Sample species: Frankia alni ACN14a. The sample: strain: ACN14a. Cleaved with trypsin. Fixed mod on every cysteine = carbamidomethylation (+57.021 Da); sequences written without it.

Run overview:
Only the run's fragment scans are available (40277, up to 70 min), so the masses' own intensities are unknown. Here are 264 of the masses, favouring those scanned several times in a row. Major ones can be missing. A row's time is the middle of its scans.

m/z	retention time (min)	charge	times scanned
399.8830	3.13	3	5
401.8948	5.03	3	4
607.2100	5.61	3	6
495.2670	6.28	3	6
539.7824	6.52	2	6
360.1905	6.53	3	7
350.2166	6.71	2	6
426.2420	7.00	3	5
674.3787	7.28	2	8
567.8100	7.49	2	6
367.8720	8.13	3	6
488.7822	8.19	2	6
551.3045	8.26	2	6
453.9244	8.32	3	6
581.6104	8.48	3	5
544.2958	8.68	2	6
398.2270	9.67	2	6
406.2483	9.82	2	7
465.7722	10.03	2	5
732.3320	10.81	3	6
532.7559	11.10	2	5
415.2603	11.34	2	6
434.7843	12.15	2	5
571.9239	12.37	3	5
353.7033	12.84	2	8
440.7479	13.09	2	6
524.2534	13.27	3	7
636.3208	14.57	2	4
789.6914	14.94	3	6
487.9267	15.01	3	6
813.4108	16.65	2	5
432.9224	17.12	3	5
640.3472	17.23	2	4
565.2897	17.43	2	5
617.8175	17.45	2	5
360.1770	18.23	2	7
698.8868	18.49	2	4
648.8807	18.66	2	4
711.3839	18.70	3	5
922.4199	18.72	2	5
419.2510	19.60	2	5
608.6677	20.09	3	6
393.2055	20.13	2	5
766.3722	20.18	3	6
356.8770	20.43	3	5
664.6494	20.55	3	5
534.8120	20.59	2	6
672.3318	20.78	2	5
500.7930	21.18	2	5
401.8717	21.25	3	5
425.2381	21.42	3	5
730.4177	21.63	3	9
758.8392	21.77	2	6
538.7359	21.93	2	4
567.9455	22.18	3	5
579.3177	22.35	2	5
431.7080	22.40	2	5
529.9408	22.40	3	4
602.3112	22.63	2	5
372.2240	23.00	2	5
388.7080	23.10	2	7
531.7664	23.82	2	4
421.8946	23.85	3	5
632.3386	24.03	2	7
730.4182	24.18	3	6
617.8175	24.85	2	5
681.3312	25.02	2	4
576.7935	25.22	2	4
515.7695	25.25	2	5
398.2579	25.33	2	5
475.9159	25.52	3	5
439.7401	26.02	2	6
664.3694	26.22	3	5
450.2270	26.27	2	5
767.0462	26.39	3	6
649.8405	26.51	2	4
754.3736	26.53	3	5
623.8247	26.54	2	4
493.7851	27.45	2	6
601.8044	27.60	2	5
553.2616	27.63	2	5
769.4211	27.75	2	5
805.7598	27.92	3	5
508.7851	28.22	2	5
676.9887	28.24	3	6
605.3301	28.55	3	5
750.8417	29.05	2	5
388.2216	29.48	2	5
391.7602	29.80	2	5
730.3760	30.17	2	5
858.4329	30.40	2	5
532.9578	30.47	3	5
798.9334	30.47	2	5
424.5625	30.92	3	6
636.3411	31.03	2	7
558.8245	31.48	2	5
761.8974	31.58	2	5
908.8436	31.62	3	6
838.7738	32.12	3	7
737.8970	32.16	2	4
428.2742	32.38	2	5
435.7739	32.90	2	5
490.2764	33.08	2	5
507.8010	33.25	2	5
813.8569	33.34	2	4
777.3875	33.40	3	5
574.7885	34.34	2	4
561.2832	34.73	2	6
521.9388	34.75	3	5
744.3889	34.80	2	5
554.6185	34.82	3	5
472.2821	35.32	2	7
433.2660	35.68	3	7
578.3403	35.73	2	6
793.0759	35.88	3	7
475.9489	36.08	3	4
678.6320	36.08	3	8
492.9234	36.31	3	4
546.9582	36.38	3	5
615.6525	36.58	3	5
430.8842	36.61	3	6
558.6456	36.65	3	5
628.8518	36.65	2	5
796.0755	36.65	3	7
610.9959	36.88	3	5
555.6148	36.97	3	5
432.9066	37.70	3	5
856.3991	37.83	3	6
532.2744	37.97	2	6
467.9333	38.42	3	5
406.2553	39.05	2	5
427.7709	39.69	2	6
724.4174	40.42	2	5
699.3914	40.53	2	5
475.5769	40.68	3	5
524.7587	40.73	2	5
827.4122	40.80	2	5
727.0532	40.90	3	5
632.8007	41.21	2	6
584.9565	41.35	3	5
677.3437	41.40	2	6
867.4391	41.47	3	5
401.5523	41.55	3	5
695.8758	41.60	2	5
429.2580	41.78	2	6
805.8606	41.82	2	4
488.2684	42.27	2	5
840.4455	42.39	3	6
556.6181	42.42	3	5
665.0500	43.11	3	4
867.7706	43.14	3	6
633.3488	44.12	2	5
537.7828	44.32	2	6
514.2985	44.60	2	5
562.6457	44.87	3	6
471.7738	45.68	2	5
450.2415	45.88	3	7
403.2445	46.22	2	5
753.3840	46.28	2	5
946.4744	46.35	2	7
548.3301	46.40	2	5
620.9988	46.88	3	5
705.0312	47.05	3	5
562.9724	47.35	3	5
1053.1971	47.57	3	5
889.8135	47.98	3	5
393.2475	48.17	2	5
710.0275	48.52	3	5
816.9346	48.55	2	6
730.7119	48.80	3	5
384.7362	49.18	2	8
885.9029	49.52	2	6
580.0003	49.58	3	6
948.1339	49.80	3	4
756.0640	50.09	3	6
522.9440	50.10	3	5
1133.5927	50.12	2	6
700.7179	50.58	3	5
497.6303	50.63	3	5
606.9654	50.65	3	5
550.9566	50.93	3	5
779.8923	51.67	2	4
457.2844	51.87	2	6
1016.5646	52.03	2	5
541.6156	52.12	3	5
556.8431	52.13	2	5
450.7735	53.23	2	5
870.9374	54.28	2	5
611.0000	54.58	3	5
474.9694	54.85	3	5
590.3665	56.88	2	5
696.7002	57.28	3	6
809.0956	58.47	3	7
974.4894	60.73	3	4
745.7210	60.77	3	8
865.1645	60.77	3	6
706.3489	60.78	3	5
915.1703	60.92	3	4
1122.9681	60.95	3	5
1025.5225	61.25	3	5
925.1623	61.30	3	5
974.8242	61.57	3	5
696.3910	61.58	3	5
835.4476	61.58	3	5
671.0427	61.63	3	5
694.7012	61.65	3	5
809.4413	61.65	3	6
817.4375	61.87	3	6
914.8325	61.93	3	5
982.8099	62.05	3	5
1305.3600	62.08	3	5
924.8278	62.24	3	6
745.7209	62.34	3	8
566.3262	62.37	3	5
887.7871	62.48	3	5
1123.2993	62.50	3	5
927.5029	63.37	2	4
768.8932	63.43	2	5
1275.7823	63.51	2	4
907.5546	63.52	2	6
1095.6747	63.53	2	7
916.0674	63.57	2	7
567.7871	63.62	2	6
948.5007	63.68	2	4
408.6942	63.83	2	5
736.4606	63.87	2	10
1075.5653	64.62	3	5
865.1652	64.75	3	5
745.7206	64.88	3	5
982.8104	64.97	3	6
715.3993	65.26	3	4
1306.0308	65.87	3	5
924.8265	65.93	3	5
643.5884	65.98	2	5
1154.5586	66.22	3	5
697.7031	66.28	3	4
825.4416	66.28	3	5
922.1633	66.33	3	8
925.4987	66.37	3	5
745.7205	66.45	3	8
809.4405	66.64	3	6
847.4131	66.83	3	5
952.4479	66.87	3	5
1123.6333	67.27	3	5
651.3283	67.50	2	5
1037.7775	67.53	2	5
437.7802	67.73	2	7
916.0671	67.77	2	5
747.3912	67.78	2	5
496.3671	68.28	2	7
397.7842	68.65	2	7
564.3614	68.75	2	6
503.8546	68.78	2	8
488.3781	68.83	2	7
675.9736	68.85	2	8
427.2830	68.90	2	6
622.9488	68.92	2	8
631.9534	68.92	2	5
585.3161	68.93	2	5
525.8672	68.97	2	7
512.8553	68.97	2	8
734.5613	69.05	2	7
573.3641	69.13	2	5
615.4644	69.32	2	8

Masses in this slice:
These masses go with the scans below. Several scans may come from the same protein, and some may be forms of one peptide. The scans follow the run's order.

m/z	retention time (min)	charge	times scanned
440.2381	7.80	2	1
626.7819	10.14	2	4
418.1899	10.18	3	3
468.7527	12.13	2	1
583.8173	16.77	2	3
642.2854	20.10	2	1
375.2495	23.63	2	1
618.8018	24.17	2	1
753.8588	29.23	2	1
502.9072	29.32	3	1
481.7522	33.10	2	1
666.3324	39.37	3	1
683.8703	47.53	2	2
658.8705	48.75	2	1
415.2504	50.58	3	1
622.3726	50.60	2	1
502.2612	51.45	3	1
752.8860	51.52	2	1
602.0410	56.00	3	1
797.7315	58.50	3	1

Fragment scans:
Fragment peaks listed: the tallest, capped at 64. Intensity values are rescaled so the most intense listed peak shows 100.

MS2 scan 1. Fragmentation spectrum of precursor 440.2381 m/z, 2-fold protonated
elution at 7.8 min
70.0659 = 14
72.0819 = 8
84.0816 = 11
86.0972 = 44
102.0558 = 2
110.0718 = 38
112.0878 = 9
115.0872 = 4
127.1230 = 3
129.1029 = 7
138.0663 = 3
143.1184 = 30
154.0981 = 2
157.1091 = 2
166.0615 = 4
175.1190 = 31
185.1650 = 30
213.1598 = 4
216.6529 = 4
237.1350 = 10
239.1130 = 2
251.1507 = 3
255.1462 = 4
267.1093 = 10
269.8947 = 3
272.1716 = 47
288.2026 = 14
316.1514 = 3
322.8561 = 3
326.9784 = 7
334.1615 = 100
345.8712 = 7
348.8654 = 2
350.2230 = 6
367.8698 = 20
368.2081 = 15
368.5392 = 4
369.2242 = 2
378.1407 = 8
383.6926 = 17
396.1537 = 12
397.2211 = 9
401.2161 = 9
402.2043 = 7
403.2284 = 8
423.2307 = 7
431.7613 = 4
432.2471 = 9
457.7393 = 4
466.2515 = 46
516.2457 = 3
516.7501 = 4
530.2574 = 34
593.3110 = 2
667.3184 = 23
Assigned peaks: 70.07: imm. P | 72.08: imm. V | 86.10: imm. L/I | 102.06: imm. E | 110.07: imm. H | 112.09: imm. R-NH3 | 157.11: y1-H2O | 175.12: y1 | 185.17: a2 | 213.16: b2 | 237.14: internal VH | 239.11: internal HE-CO | 255.15: y2-NH3 | 267.11: internal HE | 272.17: y2 | 334.16: y5++ | 350.22: b3 | 378.14: internal HEE-H2O | 383.69: y6++ | 396.15: internal HEE | 401.22: y3 | 530.26: y4 | 667.32: y5
Match: IVHEEPR [0.99]

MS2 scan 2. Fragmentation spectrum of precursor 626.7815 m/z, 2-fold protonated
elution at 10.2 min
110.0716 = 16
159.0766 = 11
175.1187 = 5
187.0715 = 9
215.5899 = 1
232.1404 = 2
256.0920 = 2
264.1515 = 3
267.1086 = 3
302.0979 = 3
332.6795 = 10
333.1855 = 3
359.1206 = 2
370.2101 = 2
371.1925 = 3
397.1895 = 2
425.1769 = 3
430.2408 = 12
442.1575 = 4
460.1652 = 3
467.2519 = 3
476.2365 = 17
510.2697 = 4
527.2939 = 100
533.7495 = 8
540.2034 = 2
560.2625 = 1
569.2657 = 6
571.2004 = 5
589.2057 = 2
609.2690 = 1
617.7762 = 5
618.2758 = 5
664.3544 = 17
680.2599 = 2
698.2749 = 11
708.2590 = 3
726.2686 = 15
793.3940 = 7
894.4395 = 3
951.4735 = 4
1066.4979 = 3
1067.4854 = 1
Assigned peaks: 110.07: imm. H | 159.08: a2 | 175.12: y1 | 187.07: b2 | 232.14: y2 | 267.11: internal EH | 302.10: b3 | 332.68: y6++ | 333.19: y3 | 359.12: b4 | 425.18: internal GTEH | 430.24: y4 | 442.16: b5-H2O | 460.17: b5 | 476.24: y9++ | 510.27: y5-NH3 | 527.29: y5 | 533.75: y10++ | 560.26: y11-H2O++ | 569.27: y11++ | 571.20: b6-H2O | 589.21: b6 | 617.78: parent-H2O++ | 618.28: parent-H2O++ 13C | 664.35: y6 | 698.27: a7 | 708.26: b7-H2O | 726.27: b7 | 793.39: y7 | 894.44: y8 | 951.47: y9 | 1066.50: y10
Match: DADGTEHPPTGR [0.99]

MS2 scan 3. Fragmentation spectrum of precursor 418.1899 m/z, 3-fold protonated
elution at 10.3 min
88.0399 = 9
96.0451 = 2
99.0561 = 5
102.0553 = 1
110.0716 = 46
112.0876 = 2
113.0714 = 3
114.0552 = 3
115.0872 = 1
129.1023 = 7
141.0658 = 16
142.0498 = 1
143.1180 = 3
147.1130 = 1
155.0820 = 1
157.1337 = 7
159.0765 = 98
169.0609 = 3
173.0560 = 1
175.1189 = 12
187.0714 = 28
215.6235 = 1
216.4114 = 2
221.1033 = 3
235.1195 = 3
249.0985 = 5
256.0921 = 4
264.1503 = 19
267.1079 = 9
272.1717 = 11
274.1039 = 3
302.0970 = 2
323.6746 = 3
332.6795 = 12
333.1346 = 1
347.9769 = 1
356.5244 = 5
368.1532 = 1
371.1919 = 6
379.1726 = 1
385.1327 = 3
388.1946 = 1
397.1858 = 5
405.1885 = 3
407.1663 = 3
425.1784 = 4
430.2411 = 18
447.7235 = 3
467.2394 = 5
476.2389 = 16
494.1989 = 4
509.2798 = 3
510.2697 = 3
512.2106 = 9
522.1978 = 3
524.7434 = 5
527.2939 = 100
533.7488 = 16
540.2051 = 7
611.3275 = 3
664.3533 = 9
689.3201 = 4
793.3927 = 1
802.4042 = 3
The same neutral mass as scan 2, at another charge and at about the same time. Shared peaks include scan 2's y1, y4, y5, y6, y6++, y7, y9++ and y10++.
Assigned peaks: 88.04: a1 | 102.06: imm. E | 110.07: imm. H | 112.09: imm. R-NH3 | 159.08: a2 | 169.06: b2-H2O | 173.06: internal DG | 175.12: y1 | 187.07: b2 | 215.62: y4++ | 235.12: internal HP | 249.10: internal EH-H2O | 264.15: y5++ | 267.11: internal EH | 274.10: a3 | 302.10: b3 | 323.67: y6-H2O++ | 332.68: y6++ | 368.15: internal TEH | 388.19: y7-H2O++ | 425.18: internal GTEH | 430.24: y4 | 447.72: y8++ | 476.24: y9++ | 509.28: y5-H2O | 510.27: y5-NH3 | 524.74: y10-H2O++ | 527.29: y5 | 533.75: y10++ | 664.35: y6 | 793.39: y7
Match: DADGTEHPPTGR [0.99]

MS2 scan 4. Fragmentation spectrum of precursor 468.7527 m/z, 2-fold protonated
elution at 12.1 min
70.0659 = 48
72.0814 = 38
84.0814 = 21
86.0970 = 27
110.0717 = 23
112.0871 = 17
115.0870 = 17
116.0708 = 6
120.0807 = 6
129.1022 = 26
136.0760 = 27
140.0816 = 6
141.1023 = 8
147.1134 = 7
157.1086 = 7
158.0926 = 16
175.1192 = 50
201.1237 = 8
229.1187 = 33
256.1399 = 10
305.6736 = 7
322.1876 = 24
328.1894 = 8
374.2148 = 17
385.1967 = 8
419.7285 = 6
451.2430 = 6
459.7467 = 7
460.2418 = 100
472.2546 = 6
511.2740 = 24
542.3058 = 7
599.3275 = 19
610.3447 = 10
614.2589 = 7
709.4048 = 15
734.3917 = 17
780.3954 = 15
Assigned peaks: 86.10: imm. L/I | 112.09: imm. R-NH3 | 136.08: imm. Y | 157.11: y1-H2O | 158.09: y1-NH3 | 175.12: y1 | 459.75: parent-H2O++ | 460.24: parent-NH3++ | 542.31: b5 | 599.33: b6 | 780.40: y7
Match: RSNLAGYR [0.95]

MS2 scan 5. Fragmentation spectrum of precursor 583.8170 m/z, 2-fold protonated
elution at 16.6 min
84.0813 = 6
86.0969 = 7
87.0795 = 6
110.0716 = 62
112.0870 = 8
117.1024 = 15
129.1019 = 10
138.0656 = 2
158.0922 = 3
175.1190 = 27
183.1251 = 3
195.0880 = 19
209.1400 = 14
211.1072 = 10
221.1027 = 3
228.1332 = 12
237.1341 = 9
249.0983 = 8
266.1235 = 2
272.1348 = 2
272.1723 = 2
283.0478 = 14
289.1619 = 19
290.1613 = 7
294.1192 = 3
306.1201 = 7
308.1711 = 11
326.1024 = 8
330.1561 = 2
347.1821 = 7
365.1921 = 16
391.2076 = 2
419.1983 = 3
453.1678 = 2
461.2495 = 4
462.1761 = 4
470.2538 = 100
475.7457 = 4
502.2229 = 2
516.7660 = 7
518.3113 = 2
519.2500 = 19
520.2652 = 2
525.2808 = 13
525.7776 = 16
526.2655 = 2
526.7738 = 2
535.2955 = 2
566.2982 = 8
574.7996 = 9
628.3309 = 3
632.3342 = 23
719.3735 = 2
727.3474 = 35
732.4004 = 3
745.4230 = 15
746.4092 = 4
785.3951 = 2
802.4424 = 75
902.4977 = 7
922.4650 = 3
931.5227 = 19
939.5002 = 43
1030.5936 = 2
Assigned peaks: 86.10: imm. L/I | 110.07: imm. H | 112.09: imm. R-NH3 | 158.09: y1-NH3 | 175.12: y1 | 195.09: internal HG | 211.11: b2-NH3 | 228.13: b2 | 266.12: internal QH | 272.13: y2-NH3 | 289.16: y2 | 308.17: internal HGL | 347.18: b3-H2O | 365.19: b3 | 461.25: y8-H2O++ | 470.25: y8++ | 502.22: y4-NH3 | 519.25: y4 | 525.28: y9-H2O++ | 525.78: y9-NH3++ | 535.30: b5 | 632.33: y5 | 732.40: b7-NH3 | 745.42: y6 | 802.44: y7 | 922.47: y8-NH3 | 939.50: y8
Match: VQHGLITENR [0.99]

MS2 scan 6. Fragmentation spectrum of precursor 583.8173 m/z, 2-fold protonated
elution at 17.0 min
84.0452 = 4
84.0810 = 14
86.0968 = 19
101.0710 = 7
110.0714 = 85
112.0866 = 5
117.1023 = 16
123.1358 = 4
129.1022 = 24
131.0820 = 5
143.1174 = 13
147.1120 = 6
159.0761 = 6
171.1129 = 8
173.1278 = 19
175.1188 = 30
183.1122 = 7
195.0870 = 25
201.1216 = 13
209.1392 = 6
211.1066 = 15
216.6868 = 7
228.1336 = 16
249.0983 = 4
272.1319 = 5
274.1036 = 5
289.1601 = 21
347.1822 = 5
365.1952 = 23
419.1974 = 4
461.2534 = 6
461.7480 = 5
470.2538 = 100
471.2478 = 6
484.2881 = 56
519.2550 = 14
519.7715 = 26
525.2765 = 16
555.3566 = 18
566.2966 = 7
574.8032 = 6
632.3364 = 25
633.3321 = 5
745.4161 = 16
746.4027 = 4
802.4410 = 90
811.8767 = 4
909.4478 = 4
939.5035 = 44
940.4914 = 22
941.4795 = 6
Same precursor as scan 5 and at about the same time. Recurring here: scan 5's y1, y2, y4, y5, y6, y7, y8 and y8++.
Assigned peaks: 84.05: imm. E-H2O | 86.10: imm. L/I | 101.07: imm. Q | 110.07: imm. H | 112.09: imm. R-NH3 | 143.12: internal GL-CO | 171.11: internal GL | 175.12: y1 | 195.09: internal HG | 211.11: b2-NH3 | 228.13: b2 | 272.13: y2-NH3 | 289.16: y2 | 347.18: b3-H2O | 365.20: b3 | 461.25: y8-H2O++ | 461.75: y8-NH3++ | 470.25: y8++ | 519.26: y4 | 525.28: y9-H2O++ | 574.80: parent-H2O++ | 632.34: y5 | 745.42: y6 | 802.44: y7 | 939.50: y8
Match: VQHGLITENR [0.99]

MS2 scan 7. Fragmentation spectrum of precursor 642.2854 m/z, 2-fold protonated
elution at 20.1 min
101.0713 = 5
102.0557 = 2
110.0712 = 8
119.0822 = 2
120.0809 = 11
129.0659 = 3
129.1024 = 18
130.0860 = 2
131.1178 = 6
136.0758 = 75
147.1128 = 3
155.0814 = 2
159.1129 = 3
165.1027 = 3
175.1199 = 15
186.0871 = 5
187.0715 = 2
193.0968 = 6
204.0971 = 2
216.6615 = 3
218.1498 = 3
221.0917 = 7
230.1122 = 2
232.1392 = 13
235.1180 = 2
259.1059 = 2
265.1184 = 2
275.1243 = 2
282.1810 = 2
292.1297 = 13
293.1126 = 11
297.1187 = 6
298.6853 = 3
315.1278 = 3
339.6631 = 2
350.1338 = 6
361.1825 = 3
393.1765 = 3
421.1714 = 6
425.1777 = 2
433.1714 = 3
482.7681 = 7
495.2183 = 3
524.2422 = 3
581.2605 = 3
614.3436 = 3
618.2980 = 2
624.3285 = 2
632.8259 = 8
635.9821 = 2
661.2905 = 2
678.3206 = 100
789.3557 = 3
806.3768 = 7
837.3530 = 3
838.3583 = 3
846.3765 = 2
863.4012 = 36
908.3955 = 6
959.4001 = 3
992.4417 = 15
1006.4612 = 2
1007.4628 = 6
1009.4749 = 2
Assigned peaks: 101.07: a2 | 102.06: imm. E | 129.07: b2 | 136.08: imm. Y | 155.08: internal PG | 175.12: y1 | 186.09: internal GQ | 187.07: internal EG | 193.10: internal GY-CO | 221.09: internal GY | 232.14: y2 | 265.12: internal YE-CO | 292.13: b3 | 293.11: internal YE | 297.12: internal EGQ-H2O | 315.13: internal EGQ | 339.66: y6++ | 350.13: internal GYE | 361.18: y3 | 393.18: a4 | 421.17: b4 | 524.24: y4 | 581.26: y5 | 661.29: y6-NH3 | 678.32: y6 | 789.36: y7-NH3 | 806.38: y7 | 846.38: y8-NH3 | 863.40: y8 | 992.44: y9
Match: AGYEGQPGYEGR [0.99]

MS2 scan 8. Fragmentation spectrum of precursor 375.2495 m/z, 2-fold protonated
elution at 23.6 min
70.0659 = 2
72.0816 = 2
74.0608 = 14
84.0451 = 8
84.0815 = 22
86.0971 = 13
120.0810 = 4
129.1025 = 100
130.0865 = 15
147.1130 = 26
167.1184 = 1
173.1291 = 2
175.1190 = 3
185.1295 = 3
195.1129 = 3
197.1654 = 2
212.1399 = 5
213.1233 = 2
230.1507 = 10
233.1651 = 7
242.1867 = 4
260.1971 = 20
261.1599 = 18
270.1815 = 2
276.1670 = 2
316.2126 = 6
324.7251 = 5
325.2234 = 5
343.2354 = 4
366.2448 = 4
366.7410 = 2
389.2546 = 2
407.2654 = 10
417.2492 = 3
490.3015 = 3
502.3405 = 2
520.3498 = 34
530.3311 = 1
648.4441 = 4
Assigned peaks: -
Match: no confident match

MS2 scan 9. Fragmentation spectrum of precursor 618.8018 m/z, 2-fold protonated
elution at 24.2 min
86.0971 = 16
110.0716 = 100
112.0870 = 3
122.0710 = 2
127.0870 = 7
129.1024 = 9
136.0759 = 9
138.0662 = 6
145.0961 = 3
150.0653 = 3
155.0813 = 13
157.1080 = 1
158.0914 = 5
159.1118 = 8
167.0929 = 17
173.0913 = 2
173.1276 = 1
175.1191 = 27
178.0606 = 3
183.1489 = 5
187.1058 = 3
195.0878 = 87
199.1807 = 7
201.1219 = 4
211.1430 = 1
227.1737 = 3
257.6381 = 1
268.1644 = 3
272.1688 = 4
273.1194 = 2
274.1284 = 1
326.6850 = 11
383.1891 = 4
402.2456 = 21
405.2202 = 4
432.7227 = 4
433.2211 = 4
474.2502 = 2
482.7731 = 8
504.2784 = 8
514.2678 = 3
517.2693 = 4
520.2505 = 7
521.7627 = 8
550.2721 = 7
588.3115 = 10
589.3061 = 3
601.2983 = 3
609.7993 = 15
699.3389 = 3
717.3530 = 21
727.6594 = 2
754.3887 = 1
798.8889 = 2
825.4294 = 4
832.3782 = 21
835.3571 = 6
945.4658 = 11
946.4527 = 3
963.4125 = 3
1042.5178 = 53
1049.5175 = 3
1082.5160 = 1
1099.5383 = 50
Assigned peaks: 86.10: imm. L/I | 110.07: imm. H | 112.09: imm. R-NH3 | 127.09: internal GP-CO | 155.08: internal GP | 157.11: y1-H2O | 158.09: y1-NH3 | 167.09: a2 | 175.12: y1 | 183.15: internal PL-CO | 195.09: b2 | 211.14: internal PL | 268.16: internal GPL | 274.13: b3-H2O | 383.19: internal GPLD | 402.25: y3 | 405.22: b4 | 517.27: y4 | 520.25: b5 | 521.76: y9++ | 550.27: y10++ | 588.31: y5 | 609.80: parent-H2O++ | 699.34: y6-H2O | 717.35: y6 | 832.38: y7 | 835.36: b8 | 945.47: y8 | 963.41: b9 | 1042.52: y9 | 1082.52: y10-NH3 | 1099.54: y10
Match: HGPLDEADQVR [0.99]

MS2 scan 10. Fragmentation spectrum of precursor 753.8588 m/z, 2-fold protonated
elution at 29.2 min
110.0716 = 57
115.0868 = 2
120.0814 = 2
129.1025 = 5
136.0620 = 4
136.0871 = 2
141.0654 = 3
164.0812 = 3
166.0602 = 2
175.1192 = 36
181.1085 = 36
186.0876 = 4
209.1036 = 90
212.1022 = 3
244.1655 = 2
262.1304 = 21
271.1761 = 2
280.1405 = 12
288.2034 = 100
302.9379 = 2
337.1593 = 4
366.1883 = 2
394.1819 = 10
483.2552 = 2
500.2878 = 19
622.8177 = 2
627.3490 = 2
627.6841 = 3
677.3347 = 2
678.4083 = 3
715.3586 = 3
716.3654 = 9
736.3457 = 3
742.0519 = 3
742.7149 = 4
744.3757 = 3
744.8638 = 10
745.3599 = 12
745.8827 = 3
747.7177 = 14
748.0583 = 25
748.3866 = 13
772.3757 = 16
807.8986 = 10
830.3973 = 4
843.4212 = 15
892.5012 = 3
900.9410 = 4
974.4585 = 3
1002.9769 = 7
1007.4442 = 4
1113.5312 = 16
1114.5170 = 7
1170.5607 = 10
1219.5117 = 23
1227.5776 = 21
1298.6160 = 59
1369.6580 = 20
Assigned peaks: 110.07: imm. H | 175.12: y1 | 181.11: a2 | 186.09: internal AGG | 209.10: b2 | 212.10: internal GGP | 262.13: b3-H2O | 271.18: y2-NH3 | 280.14: b3 | 288.20: y2 | 337.16: b4 | 366.19: a5 | 394.18: b5 | 483.26: y4-NH3 | 500.29: y4 | 716.37: y6 | 744.86: parent-H2O++ | 745.36: parent-H2O++ 13C | 830.40: y7 | 1007.44: b10 | 1113.53: y9 | 1170.56: y10 | 1219.51: b12 | 1227.58: y11 | 1298.62: y12 | 1369.66: y13
Match: HAAGGPWNSEPDIR [0.99]

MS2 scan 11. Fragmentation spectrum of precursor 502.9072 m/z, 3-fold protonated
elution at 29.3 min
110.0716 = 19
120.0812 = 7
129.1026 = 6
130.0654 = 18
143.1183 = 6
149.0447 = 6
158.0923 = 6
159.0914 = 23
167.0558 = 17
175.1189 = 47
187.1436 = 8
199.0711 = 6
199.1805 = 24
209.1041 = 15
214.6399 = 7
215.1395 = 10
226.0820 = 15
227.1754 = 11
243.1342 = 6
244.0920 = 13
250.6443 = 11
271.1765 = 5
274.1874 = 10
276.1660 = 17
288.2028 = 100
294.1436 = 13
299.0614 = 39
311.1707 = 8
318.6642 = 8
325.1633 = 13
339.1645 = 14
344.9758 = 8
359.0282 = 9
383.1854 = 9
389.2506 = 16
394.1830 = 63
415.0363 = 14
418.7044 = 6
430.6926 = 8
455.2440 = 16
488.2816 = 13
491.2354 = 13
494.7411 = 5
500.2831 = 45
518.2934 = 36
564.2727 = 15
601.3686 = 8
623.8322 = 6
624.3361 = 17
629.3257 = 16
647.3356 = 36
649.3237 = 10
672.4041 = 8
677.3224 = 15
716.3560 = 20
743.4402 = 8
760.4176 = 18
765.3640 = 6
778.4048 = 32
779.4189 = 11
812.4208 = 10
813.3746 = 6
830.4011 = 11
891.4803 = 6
Same neutral mass as scan 10, at another charge and at about the same time. Recurring here: scan 10's b2, b5, y1, y2, y4, y6 and y7.
Assigned peaks: 110.07: imm. H | 158.09: y1-NH3 | 159.09: imm. W | 175.12: y1 | 209.10: b2 | 250.64: y4++ | 271.18: y2-NH3 | 288.20: y2 | 339.16: b7++ | 394.18: b5 | 430.69: b9-H2O++ | 491.24: b6 | 500.28: y4 | 629.33: y5 | 649.32: a7 | 677.32: b7 | 716.36: y6 | 813.37: y7-NH3 | 830.40: y7
Match: HAAGGPWNSEPDIR [0.99]

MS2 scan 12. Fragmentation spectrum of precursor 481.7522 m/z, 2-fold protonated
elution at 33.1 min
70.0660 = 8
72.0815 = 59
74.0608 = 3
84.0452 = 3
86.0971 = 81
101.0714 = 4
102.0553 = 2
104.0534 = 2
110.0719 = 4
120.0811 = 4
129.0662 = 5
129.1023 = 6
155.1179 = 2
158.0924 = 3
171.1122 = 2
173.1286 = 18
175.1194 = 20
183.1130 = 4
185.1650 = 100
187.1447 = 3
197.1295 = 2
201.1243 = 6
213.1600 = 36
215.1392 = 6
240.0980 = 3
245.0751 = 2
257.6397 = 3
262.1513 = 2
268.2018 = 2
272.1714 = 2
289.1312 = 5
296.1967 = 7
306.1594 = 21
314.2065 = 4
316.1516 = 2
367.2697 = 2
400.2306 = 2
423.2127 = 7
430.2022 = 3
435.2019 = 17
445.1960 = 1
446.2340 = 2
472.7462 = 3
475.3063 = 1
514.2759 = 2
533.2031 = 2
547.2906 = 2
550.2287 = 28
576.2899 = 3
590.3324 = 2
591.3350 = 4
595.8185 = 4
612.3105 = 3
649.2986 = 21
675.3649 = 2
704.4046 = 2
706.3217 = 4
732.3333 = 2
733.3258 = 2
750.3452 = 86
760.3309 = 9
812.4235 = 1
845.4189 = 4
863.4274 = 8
Assigned peaks: 72.08: imm. V | 74.06: imm. T | 84.05: imm. E-H2O | 86.10: imm. L/I | 102.06: imm. E | 104.05: imm. M | 158.09: y1-NH3 | 173.13: internal TV-CO | 175.12: y1 | 183.11: internal TV-H2O | 185.17: a2 | 187.14: internal LT-CO | 197.13: internal LT-H2O | 201.12: internal TV | 213.16: b2 | 215.14: internal LT | 245.08: internal DE | 289.13: y2-NH3 | 296.20: b3-H2O | 306.16: y2 | 314.21: b3 | 316.15: internal TVD | 423.21: y7-H2O++ | 435.20: y3 | 445.20: internal TVDE | 472.75: parent-H2O++ | 533.20: y4-NH3 | 550.23: y4 | 649.30: y5 | 732.33: y6-H2O | 733.33: y6-NH3 | 750.35: y6 | 845.42: y7-H2O | 863.43: y7
Match: VLTVDEMR [0.99]

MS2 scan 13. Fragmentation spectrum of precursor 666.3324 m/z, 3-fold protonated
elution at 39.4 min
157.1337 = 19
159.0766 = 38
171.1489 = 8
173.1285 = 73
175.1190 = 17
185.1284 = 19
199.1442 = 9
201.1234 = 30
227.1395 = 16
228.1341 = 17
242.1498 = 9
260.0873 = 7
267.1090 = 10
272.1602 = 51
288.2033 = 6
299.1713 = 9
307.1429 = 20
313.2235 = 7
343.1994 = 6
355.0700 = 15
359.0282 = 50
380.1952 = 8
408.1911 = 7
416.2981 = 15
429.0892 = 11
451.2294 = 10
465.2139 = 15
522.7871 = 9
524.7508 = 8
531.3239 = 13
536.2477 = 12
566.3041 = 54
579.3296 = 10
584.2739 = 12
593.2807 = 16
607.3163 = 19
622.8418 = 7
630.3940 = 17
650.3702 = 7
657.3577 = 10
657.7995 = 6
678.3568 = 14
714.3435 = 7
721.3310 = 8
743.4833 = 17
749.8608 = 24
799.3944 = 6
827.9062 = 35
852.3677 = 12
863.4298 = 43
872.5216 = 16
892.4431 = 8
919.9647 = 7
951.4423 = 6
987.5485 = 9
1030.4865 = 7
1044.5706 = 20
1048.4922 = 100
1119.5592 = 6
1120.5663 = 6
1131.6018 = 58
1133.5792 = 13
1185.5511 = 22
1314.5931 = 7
Assigned peaks: 157.13: internal AL-CO | 159.08: b2 | 185.13: internal AL | 228.13: internal AGV | 242.15: internal LAG | 267.11: internal EH | 272.16: b3 | 299.17: internal AGVA | 307.14: y2 | 343.20: b4 | 380.20: internal LEH | 408.19: y3 | 451.23: internal ALEH | 465.21: y4 | 524.75: y10++ | 536.25: y5 | 584.27: y11-H2O++ | 593.28: y11++ | 657.80: y12++ | 714.34: y13++ | 721.33: y7 | 749.86: y14++ | 799.39: y15++ | 827.91: y16++ | 852.37: y8 | 863.43: y17++ | 919.96: y18++ | 951.44: y9 | 1030.49: y10-H2O | 1048.49: y10 | 1185.55: y11 | 1314.59: y12
Match: SALAGVALEHPVMNAAGTCK [0.90]
Likely also present: SLSGDELVDKLR, 2+, precursor 666.36. Ions: 175.12: y1 | 201.12: b2 | 288.20: y2 | 416.30: y3 | 531.32: y4 | 630.39: y5 | 743.48: y6 | 872.52: y7 | 987.55: y8 | 1044.57: y9 | 1131.60: y10

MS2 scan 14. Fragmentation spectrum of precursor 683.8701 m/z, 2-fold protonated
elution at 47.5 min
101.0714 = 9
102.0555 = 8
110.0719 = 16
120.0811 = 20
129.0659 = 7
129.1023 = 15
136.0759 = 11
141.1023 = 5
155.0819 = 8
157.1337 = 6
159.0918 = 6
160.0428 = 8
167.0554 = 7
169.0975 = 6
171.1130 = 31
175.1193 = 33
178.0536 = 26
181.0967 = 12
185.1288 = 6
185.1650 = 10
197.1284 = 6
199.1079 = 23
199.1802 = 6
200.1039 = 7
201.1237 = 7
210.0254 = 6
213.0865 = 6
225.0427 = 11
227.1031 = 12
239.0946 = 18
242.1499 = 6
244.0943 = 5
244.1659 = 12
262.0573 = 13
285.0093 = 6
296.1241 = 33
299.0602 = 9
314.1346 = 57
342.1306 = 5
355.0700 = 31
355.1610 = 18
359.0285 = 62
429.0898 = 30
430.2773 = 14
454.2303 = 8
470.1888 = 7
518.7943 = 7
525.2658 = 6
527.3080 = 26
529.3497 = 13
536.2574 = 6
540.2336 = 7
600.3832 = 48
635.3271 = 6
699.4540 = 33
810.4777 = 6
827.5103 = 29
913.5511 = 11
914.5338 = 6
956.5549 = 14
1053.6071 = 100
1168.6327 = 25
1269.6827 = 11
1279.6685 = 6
Assigned peaks: 101.07: imm. Q | 102.06: imm. E | 157.13: internal AL-CO | 171.11: a2 | 175.12: y1 | 181.10: b2-H2O | 185.13: internal AL | 199.11: b2 | 213.09: internal DP | 227.10: internal PE | 242.15: internal AVA | 296.12: b3-H2O | 314.13: b3 | 342.13: internal DPE | 355.16: internal PEQ | 430.28: y4 | 454.23: internal PEQV | 470.19: internal DPEQ | 518.79: y10-NH3++ | 525.27: internal PEQVA | 527.31: y10++ | 529.35: y5 | 540.23: b5 | 600.38: y6 | 699.45: y7 | 810.48: y8-NH3 | 827.51: y8 | 956.55: y9 | 1053.61: y10 | 1168.63: y11 | 1269.68: y12
Match: PTDPEQVAVAALR [0.99]

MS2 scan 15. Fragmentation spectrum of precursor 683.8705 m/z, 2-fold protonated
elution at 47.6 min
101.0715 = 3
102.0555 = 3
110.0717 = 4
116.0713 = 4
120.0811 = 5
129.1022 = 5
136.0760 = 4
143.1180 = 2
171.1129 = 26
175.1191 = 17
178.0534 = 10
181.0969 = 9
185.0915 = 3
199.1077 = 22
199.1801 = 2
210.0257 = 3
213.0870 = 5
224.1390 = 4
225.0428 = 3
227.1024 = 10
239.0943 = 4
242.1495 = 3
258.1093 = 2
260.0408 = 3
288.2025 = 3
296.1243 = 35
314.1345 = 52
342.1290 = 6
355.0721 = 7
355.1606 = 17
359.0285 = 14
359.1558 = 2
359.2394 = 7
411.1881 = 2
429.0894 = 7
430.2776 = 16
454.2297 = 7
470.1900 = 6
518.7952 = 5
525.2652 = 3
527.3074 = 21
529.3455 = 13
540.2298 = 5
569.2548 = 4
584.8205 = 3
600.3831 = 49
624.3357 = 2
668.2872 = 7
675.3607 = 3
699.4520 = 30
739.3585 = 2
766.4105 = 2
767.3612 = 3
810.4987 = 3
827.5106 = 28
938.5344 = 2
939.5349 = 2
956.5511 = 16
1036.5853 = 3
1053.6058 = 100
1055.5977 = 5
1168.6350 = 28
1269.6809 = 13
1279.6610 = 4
The same precursor as scan 14 and at about the same time. Shared peaks include scan 14's y6, y7, y8, y9, y10, y10++, y11 and y12.
Assigned peaks: 101.07: imm. Q | 102.06: imm. E | 171.11: a2 | 175.12: y1 | 181.10: b2-H2O | 185.09: internal DP-CO | 199.11: b2 | 213.09: internal DP | 227.10: internal PE | 242.15: internal AVA | 258.11: internal EQ | 288.20: y2 | 296.12: b3-H2O | 314.13: b3 | 342.13: internal DPE | 355.16: internal PEQ | 359.24: y3 | 411.19: b4 | 430.28: y4 | 454.23: internal PEQV | 470.19: internal DPEQ | 518.80: y10-NH3++ | 525.27: internal PEQVA | 527.31: y10++ | 529.35: y5 | 540.23: b5 | 584.82: y11++ | 600.38: y6 | 624.34: internal PEQVAV | 668.29: b6 | 675.36: parent-NH3++ | 699.45: y7 | 739.36: a7 | 767.36: b7 | 827.51: y8 | 938.53: y9-H2O | 939.53: y9-NH3 | 956.55: y9 | 1036.59: y10-NH3 | 1053.61: y10 | 1168.64: y11 | 1269.68: y12
Match: PTDPEQVAVAALR [0.99]

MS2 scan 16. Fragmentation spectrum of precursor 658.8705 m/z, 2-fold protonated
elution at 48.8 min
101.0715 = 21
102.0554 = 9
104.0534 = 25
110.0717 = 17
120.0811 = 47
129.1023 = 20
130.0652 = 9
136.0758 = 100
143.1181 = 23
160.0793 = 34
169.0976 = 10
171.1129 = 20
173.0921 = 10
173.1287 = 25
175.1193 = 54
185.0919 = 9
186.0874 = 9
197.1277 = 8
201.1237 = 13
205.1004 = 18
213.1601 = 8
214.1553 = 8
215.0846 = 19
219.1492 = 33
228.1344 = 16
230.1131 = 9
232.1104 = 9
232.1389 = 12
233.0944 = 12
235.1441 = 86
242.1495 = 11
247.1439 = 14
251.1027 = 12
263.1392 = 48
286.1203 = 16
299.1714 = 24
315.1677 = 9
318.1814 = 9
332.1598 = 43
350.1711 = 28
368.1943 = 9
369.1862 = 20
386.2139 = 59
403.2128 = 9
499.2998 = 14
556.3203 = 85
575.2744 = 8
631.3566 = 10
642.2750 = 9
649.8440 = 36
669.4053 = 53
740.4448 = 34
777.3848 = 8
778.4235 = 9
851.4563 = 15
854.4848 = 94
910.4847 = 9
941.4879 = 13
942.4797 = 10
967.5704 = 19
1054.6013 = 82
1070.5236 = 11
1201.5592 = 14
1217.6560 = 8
Assigned peaks: 136.08: imm. Y | 143.12: internal LG-CO | 171.11: internal LG | 173.13: internal SI-CO | 175.12: y1 | 186.09: internal NA | 201.12: internal SI | 228.13: internal IN | 233.09: internal YS-H2O | 235.14: a2 | 242.15: internal ALG | 251.10: internal YS | 263.14: b2 | 299.17: internal INA | 315.17: internal SIN | 332.16: b3-H2O | 350.17: b3 | 369.19: y3-NH3 | 386.21: y3 | 499.30: y4 | 556.32: y5 | 669.41: y6 | 740.44: y7 | 854.48: y8 | 967.57: y9 | 1054.60: y10 | 1217.66: y11
Match: VYSINALGLPNR [0.99]

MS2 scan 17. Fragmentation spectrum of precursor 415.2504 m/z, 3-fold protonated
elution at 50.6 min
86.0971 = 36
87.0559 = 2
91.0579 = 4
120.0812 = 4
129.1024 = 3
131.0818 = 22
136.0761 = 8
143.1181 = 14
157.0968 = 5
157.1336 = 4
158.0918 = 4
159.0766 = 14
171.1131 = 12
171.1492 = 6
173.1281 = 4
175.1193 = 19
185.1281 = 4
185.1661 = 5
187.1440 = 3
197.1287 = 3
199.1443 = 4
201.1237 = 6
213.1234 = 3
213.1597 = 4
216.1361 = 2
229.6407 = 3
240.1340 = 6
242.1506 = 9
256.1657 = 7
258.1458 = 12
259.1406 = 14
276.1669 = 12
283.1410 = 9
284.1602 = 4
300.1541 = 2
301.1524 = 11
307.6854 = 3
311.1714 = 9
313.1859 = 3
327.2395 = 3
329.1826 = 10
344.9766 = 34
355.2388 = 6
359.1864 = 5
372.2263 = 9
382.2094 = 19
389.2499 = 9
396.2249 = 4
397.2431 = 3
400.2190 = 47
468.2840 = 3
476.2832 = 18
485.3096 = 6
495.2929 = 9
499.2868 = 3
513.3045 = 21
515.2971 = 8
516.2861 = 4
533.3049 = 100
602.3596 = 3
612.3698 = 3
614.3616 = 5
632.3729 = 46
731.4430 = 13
Assigned peaks: 86.10: imm. L/I | 129.10: internal VG-CO | 131.08: a2 | 143.12: internal AV-CO | 157.10: internal VG | 157.13: internal AI-CO | 158.09: y1-NH3 | 159.08: b2 | 171.11: internal AV | 171.15: internal VV-CO | 173.13: internal SI-CO | 175.12: y1 | 185.13: internal AI | 185.17: internal IV-CO | 199.14: internal VV | 201.12: internal SI | 213.16: internal IV | 229.64: y4-H2O++ | 240.13: b3-H2O | 242.15: internal AVA | 256.17: internal AAI | 258.15: b3 | 259.14: y2-NH3 | 276.17: y2 | 307.69: y6-H2O++ | 311.17: b4-H2O | 313.19: internal AVAA | 329.18: b4 | 372.23: y3-NH3 | 382.21: b5-H2O | 389.25: y3 | 400.22: b5 | 476.28: y4 | 485.31: a6 | 495.29: b6-H2O | 513.30: b6 | 515.30: y5-H2O | 533.30: y5 | 612.37: b7 | 614.36: y6-H2O | 632.37: y6 | 731.44: y7
Match: SAVAAIVVGSITR [0.99]

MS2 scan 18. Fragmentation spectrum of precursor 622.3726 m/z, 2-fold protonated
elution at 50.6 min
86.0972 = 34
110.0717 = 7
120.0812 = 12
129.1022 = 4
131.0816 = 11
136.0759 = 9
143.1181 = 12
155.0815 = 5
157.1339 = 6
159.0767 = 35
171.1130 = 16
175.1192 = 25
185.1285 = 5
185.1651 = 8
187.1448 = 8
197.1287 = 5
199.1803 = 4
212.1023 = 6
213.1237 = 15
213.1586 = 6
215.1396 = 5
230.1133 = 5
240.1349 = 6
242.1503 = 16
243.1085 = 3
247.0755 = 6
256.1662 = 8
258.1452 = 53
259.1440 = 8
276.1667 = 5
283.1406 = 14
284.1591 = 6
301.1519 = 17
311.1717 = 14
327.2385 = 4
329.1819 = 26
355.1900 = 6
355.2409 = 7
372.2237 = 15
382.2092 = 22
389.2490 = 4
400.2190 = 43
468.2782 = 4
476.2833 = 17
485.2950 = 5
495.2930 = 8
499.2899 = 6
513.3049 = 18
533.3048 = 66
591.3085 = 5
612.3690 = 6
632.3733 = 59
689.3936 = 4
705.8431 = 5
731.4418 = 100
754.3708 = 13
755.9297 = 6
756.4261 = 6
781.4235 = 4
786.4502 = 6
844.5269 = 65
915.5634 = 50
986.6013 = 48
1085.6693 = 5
Same neutral mass as scan 17, at another charge and at about the same time. Shared peaks include scan 17's b7, y1, y2, y3, y4, y5, y6 and y7.
Assigned peaks: 86.10: imm. L/I | 131.08: a2 | 143.12: internal AV-CO | 157.13: internal AI-CO | 159.08: b2 | 171.11: internal AV | 175.12: y1 | 185.13: internal AI | 185.17: internal IV-CO | 187.14: internal IT-CO | 197.13: internal IT-H2O | 213.16: internal IV | 215.14: internal IT | 240.13: b3-H2O | 242.15: internal AVA | 256.17: internal AAI | 258.15: b3 | 259.14: y2-NH3 | 276.17: y2 | 311.17: b4-H2O | 329.18: b4 | 372.22: y3-NH3 | 382.21: b5-H2O | 389.25: y3 | 400.22: b5 | 476.28: y4 | 485.30: y10-NH3++ | 495.29: b6-H2O | 513.30: b6 | 533.30: y5 | 612.37: b7 | 632.37: y6 | 731.44: y7 | 844.53: y8 | 915.56: y9 | 986.60: y10 | 1085.67: y11
Match: SAVAAIVVGSITR [0.99]

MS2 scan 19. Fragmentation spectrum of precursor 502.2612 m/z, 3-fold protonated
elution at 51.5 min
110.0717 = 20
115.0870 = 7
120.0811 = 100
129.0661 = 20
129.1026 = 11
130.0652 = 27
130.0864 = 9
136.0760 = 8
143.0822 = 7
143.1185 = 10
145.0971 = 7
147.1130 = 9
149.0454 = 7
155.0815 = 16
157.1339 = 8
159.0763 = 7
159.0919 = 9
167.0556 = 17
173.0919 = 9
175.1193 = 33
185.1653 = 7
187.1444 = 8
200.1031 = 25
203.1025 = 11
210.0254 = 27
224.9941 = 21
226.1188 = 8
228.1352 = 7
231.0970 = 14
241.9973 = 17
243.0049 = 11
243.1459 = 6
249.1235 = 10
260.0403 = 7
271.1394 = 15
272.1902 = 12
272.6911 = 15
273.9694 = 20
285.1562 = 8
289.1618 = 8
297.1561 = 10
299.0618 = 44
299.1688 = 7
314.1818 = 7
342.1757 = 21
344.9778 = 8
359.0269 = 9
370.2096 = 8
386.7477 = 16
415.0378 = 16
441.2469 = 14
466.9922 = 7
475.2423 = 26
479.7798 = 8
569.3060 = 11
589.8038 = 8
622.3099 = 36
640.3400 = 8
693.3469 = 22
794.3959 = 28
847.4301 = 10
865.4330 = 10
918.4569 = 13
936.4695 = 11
Assigned peaks: 115.09: internal AA-CO | 120.08: imm. F | 129.07: b2 | 143.08: internal AA | 145.10: internal AT-CO | 155.08: internal AT-H2O | 159.09: imm. W | 173.09: internal AT | 175.12: y1 | 200.10: b3 | 228.14: internal VQ | 243.15: a4 | 271.14: b4 | 289.16: y2 | 314.18: a5 | 342.18: b5 | 370.21: internal AAVQ | 441.25: b6 | 475.24: y3 | 569.31: b7 | 622.31: y4 | 640.34: b8 | 693.35: y5 | 794.40: y6 | 865.43: y7 | 918.46: y8-H2O | 936.47: y8
Match: AGAAAVQAATAFWNR [0.99]

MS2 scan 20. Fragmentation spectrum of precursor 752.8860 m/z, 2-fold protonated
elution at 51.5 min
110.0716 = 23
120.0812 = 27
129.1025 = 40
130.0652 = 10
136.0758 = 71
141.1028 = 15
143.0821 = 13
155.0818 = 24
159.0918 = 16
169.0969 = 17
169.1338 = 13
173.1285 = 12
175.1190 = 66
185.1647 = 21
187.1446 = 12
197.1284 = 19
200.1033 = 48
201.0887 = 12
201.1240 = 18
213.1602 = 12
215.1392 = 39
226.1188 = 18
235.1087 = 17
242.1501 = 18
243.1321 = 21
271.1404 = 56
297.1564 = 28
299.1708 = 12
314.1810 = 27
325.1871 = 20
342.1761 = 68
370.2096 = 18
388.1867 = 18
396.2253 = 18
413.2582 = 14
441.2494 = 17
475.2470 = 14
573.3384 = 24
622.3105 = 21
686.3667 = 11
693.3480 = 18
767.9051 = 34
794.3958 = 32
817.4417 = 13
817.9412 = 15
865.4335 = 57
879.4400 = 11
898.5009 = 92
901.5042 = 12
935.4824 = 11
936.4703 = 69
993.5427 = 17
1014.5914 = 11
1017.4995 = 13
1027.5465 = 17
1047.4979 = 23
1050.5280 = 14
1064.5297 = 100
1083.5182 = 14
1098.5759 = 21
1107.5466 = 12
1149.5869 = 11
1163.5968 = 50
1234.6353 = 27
Same neutral mass as scan 19, in a different charge state and at about the same time. Recurring here: that scan's b6, y1, y3, y4, y5, y6, y7 and y8.
Assigned peaks: 120.08: imm. F | 143.08: internal AA | 159.09: imm. W | 175.12: y1 | 200.10: b3 | 242.15: internal AAV | 271.14: b4 | 299.17: internal AVQ | 314.18: a5 | 342.18: b5 | 370.21: internal AAVQ | 441.25: b6 | 475.25: y3 | 622.31: y4 | 693.35: y5 | 794.40: y6 | 865.43: y7 | 936.47: y8 | 1047.50: y9-NH3 | 1064.53: y9 | 1163.60: y10 | 1234.64: y11
Match: AGAAAVQAATAFWNR [0.99]

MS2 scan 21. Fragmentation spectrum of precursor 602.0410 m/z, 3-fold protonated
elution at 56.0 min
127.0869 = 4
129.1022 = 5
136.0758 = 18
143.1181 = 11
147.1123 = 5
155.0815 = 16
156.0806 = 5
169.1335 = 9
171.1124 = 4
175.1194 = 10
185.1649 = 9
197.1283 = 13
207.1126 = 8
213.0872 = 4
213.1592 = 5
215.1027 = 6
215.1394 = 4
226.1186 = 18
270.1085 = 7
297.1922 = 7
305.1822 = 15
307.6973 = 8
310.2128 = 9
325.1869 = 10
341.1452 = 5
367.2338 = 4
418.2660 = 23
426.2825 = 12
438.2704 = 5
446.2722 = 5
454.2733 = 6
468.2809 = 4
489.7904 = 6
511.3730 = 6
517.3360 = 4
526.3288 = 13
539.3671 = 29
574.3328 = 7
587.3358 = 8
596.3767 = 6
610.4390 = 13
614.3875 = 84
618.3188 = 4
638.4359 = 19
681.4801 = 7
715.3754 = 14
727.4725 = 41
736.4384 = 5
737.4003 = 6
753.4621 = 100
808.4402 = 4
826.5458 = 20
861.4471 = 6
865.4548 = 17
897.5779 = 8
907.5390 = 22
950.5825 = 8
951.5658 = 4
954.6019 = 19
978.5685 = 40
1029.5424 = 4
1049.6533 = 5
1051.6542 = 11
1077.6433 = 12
Assigned peaks: 127.09: b2-NH3++ | 129.10: y1-H2O | 143.12: internal LG-CO | 147.11: y1 | 155.08: internal PG | 169.13: internal PV-CO | 171.11: internal LG | 185.16: internal VL-CO | 197.13: internal PV | 213.09: internal DP | 213.16: internal VL | 215.10: internal VD | 226.12: internal PGA | 270.11: internal DPG | 305.18: y3 | 307.70: y6++ | 310.21: internal VLP | 325.19: internal PGAV | 341.15: internal DPGA | 367.23: internal PVLG | 418.27: y4 | 426.28: b4 | 438.27: internal PGAVL | 454.27: b9++ | 468.28: internal PVLGT | 489.79: b10++ | 511.37: a5 | 517.34: y5 | 526.33: y11++ | 539.37: b5 | 596.38: y6-H2O | 610.44: a6 | 614.39: y6 | 638.44: b6 | 727.47: y7 | 736.44: b7-NH3 | 753.46: b7 | 826.55: y8 | 897.58: y9 | 907.54: b9 | 950.58: a10 | 954.60: y10 | 978.57: b10 | 1049.65: a11 | 1051.65: y11 | 1077.64: b11
Match: RLGVLVDPGAVLPVLGTK [0.99]
Likely also present: GQTGQQLLIGAYQALSR, 3+, precursor 602.00. Ions: 175.12: y1 | 446.27: y4 | 574.33: y5 | 737.40: y6 | 865.45: y8

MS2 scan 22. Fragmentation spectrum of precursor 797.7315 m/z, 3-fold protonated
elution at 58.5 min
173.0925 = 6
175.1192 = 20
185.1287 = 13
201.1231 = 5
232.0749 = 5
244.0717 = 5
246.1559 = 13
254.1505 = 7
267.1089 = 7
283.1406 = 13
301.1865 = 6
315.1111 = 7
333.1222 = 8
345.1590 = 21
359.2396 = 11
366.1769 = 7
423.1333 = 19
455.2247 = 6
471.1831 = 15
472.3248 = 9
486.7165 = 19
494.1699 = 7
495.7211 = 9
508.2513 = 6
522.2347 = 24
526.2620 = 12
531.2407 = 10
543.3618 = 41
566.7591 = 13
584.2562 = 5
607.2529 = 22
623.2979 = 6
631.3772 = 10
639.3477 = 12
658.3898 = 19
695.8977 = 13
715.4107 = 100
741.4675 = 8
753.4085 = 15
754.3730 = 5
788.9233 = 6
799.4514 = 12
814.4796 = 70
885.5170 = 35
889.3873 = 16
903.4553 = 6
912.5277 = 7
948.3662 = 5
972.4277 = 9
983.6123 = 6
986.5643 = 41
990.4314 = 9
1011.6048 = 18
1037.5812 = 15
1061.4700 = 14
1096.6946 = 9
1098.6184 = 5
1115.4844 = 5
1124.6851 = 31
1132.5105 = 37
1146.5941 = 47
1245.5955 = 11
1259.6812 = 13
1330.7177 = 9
Assigned peaks: 173.09: internal TA | 175.12: y1 | 185.13: b2 | 232.07: internal AC | 246.16: y2 | 283.14: internal PGQ | 315.11: internal CTA-H2O | 333.12: internal CTA | 345.16: b3 | 359.24: y3 | 423.13: internal CFD | 455.22: internal PGQTA | 472.32: y4 | 494.17: internal ACFD | 526.26: internal PGQTAA | 543.36: y5 | 607.25: b5 | 658.39: y6 | 715.41: y7 | 814.48: y8 | 885.52: y9 | 889.39: b8 | 972.43: b9-H2O | 986.56: y10 | 990.43: b9 | 1061.47: b10 | 1115.48: b11-NH3 | 1132.51: b11 | 1146.59: y11 | 1245.60: b12 | 1259.68: y12 | 1330.72: y13
Match: IACFDPGQTAAICTAVGDALLAR [0.99]

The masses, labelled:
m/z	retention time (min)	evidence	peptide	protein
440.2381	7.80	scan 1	IVHEEPR	Serine-threonine protein kinase (AfsK-like) (Q0RPR0)
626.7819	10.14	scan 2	DADGTEHPPTGR	SnoaL-like domain-containing protein (Q0RE76)
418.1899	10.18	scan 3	DADGTEHPPTGR	SnoaL-like domain-containing protein (Q0RE76)
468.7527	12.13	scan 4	RSNLAGYR	dapC
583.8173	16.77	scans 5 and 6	VQHGLITENR	SnoaL-like domain-containing protein (Q0RE76)
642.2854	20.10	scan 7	AGYEGQPGYEGR	dapC
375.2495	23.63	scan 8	unlabelled	-
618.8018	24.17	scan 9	HGPLDEADQVR	Serine-threonine protein kinase (AfsK-like) (Q0RPR0)
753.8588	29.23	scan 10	HAAGGPWNSEPDIR	dapC
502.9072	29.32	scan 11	HAAGGPWNSEPDIR	dapC
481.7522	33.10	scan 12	VLTVDEMR	dapC
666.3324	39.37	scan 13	SALAGVALEHPVMNAAGTCK	Dihydroorotate dehydrogenase A (Dihydroorotate oxidase A) (DHOdehase A) (DHODase A) (DHOD A) (Q0RPH9)
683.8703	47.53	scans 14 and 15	PTDPEQVAVAALR	Serine-threonine protein kinase (AfsK-like) (Q0RPR0)
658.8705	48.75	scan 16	VYSINALGLPNR	Dihydroorotate dehydrogenase A (Dihydroorotate oxidase A) (DHOdehase A) (DHODase A) (DHOD A) (Q0RPH9)
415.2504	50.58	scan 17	SAVAAIVVGSITR	Dihydroorotate dehydrogenase A (Dihydroorotate oxidase A) (DHOdehase A) (DHODase A) (DHOD A) (Q0RPH9)
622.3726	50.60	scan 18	SAVAAIVVGSITR	Dihydroorotate dehydrogenase A (Dihydroorotate oxidase A) (DHOdehase A) (DHODase A) (DHOD A) (Q0RPH9)
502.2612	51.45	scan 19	AGAAAVQAATAFWNR	Dihydroorotate dehydrogenase A (Dihydroorotate oxidase A) (DHOdehase A) (DHODase A) (DHOD A) (Q0RPH9)
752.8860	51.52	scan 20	AGAAAVQAATAFWNR	Dihydroorotate dehydrogenase A (Dihydroorotate oxidase A) (DHOdehase A) (DHODase A) (DHOD A) (Q0RPH9)
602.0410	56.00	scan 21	RLGVLVDPGAVLPVLGTK	dapC
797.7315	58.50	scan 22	IACFDPGQTAAICTAVGDALLAR	Dihydroorotate dehydrogenase A (Dihydroorotate oxidase A) (DHOdehase A) (DHODase A) (DHOD A) (Q0RPH9)

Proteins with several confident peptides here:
- Scans 1, 9, 14 and 15: 3 peptides of Serine-threonine protein kinase (AfsK-like) (FRAAL1820, Q0RPR0). These scans cover residues 2-14, 114-124 and 232-238 of its 595 residues.
- Scans 2, 3, 5 and 6: 2 peptides of SnoaL-like domain-containing protein (FRAAL5602, Q0RE76). These scans cover residues 91-102 and 114-123 of its 143 residues.
- Scans 4, 7, 10, 11, 12 and 21: 5 peptides of Aminotransferase (dapC, Q0RCS6). These scans cover residues 74-91, 153-160, 213-220, 488-499 and 579-592 of its 592 residues.
- Scans 13, 16, 17, 18, 19, 20 and 22: 5 peptides of Dihydroorotate dehydrogenase A (Dihydroorotate oxidase A) (DHOdehase A) (DHODase A) (DHOD A) (FRAAL1902, Q0RPH9). These scans cover residues 2-21, 32-44, 60-71, 139-161 and 276-290 of its 318 residues.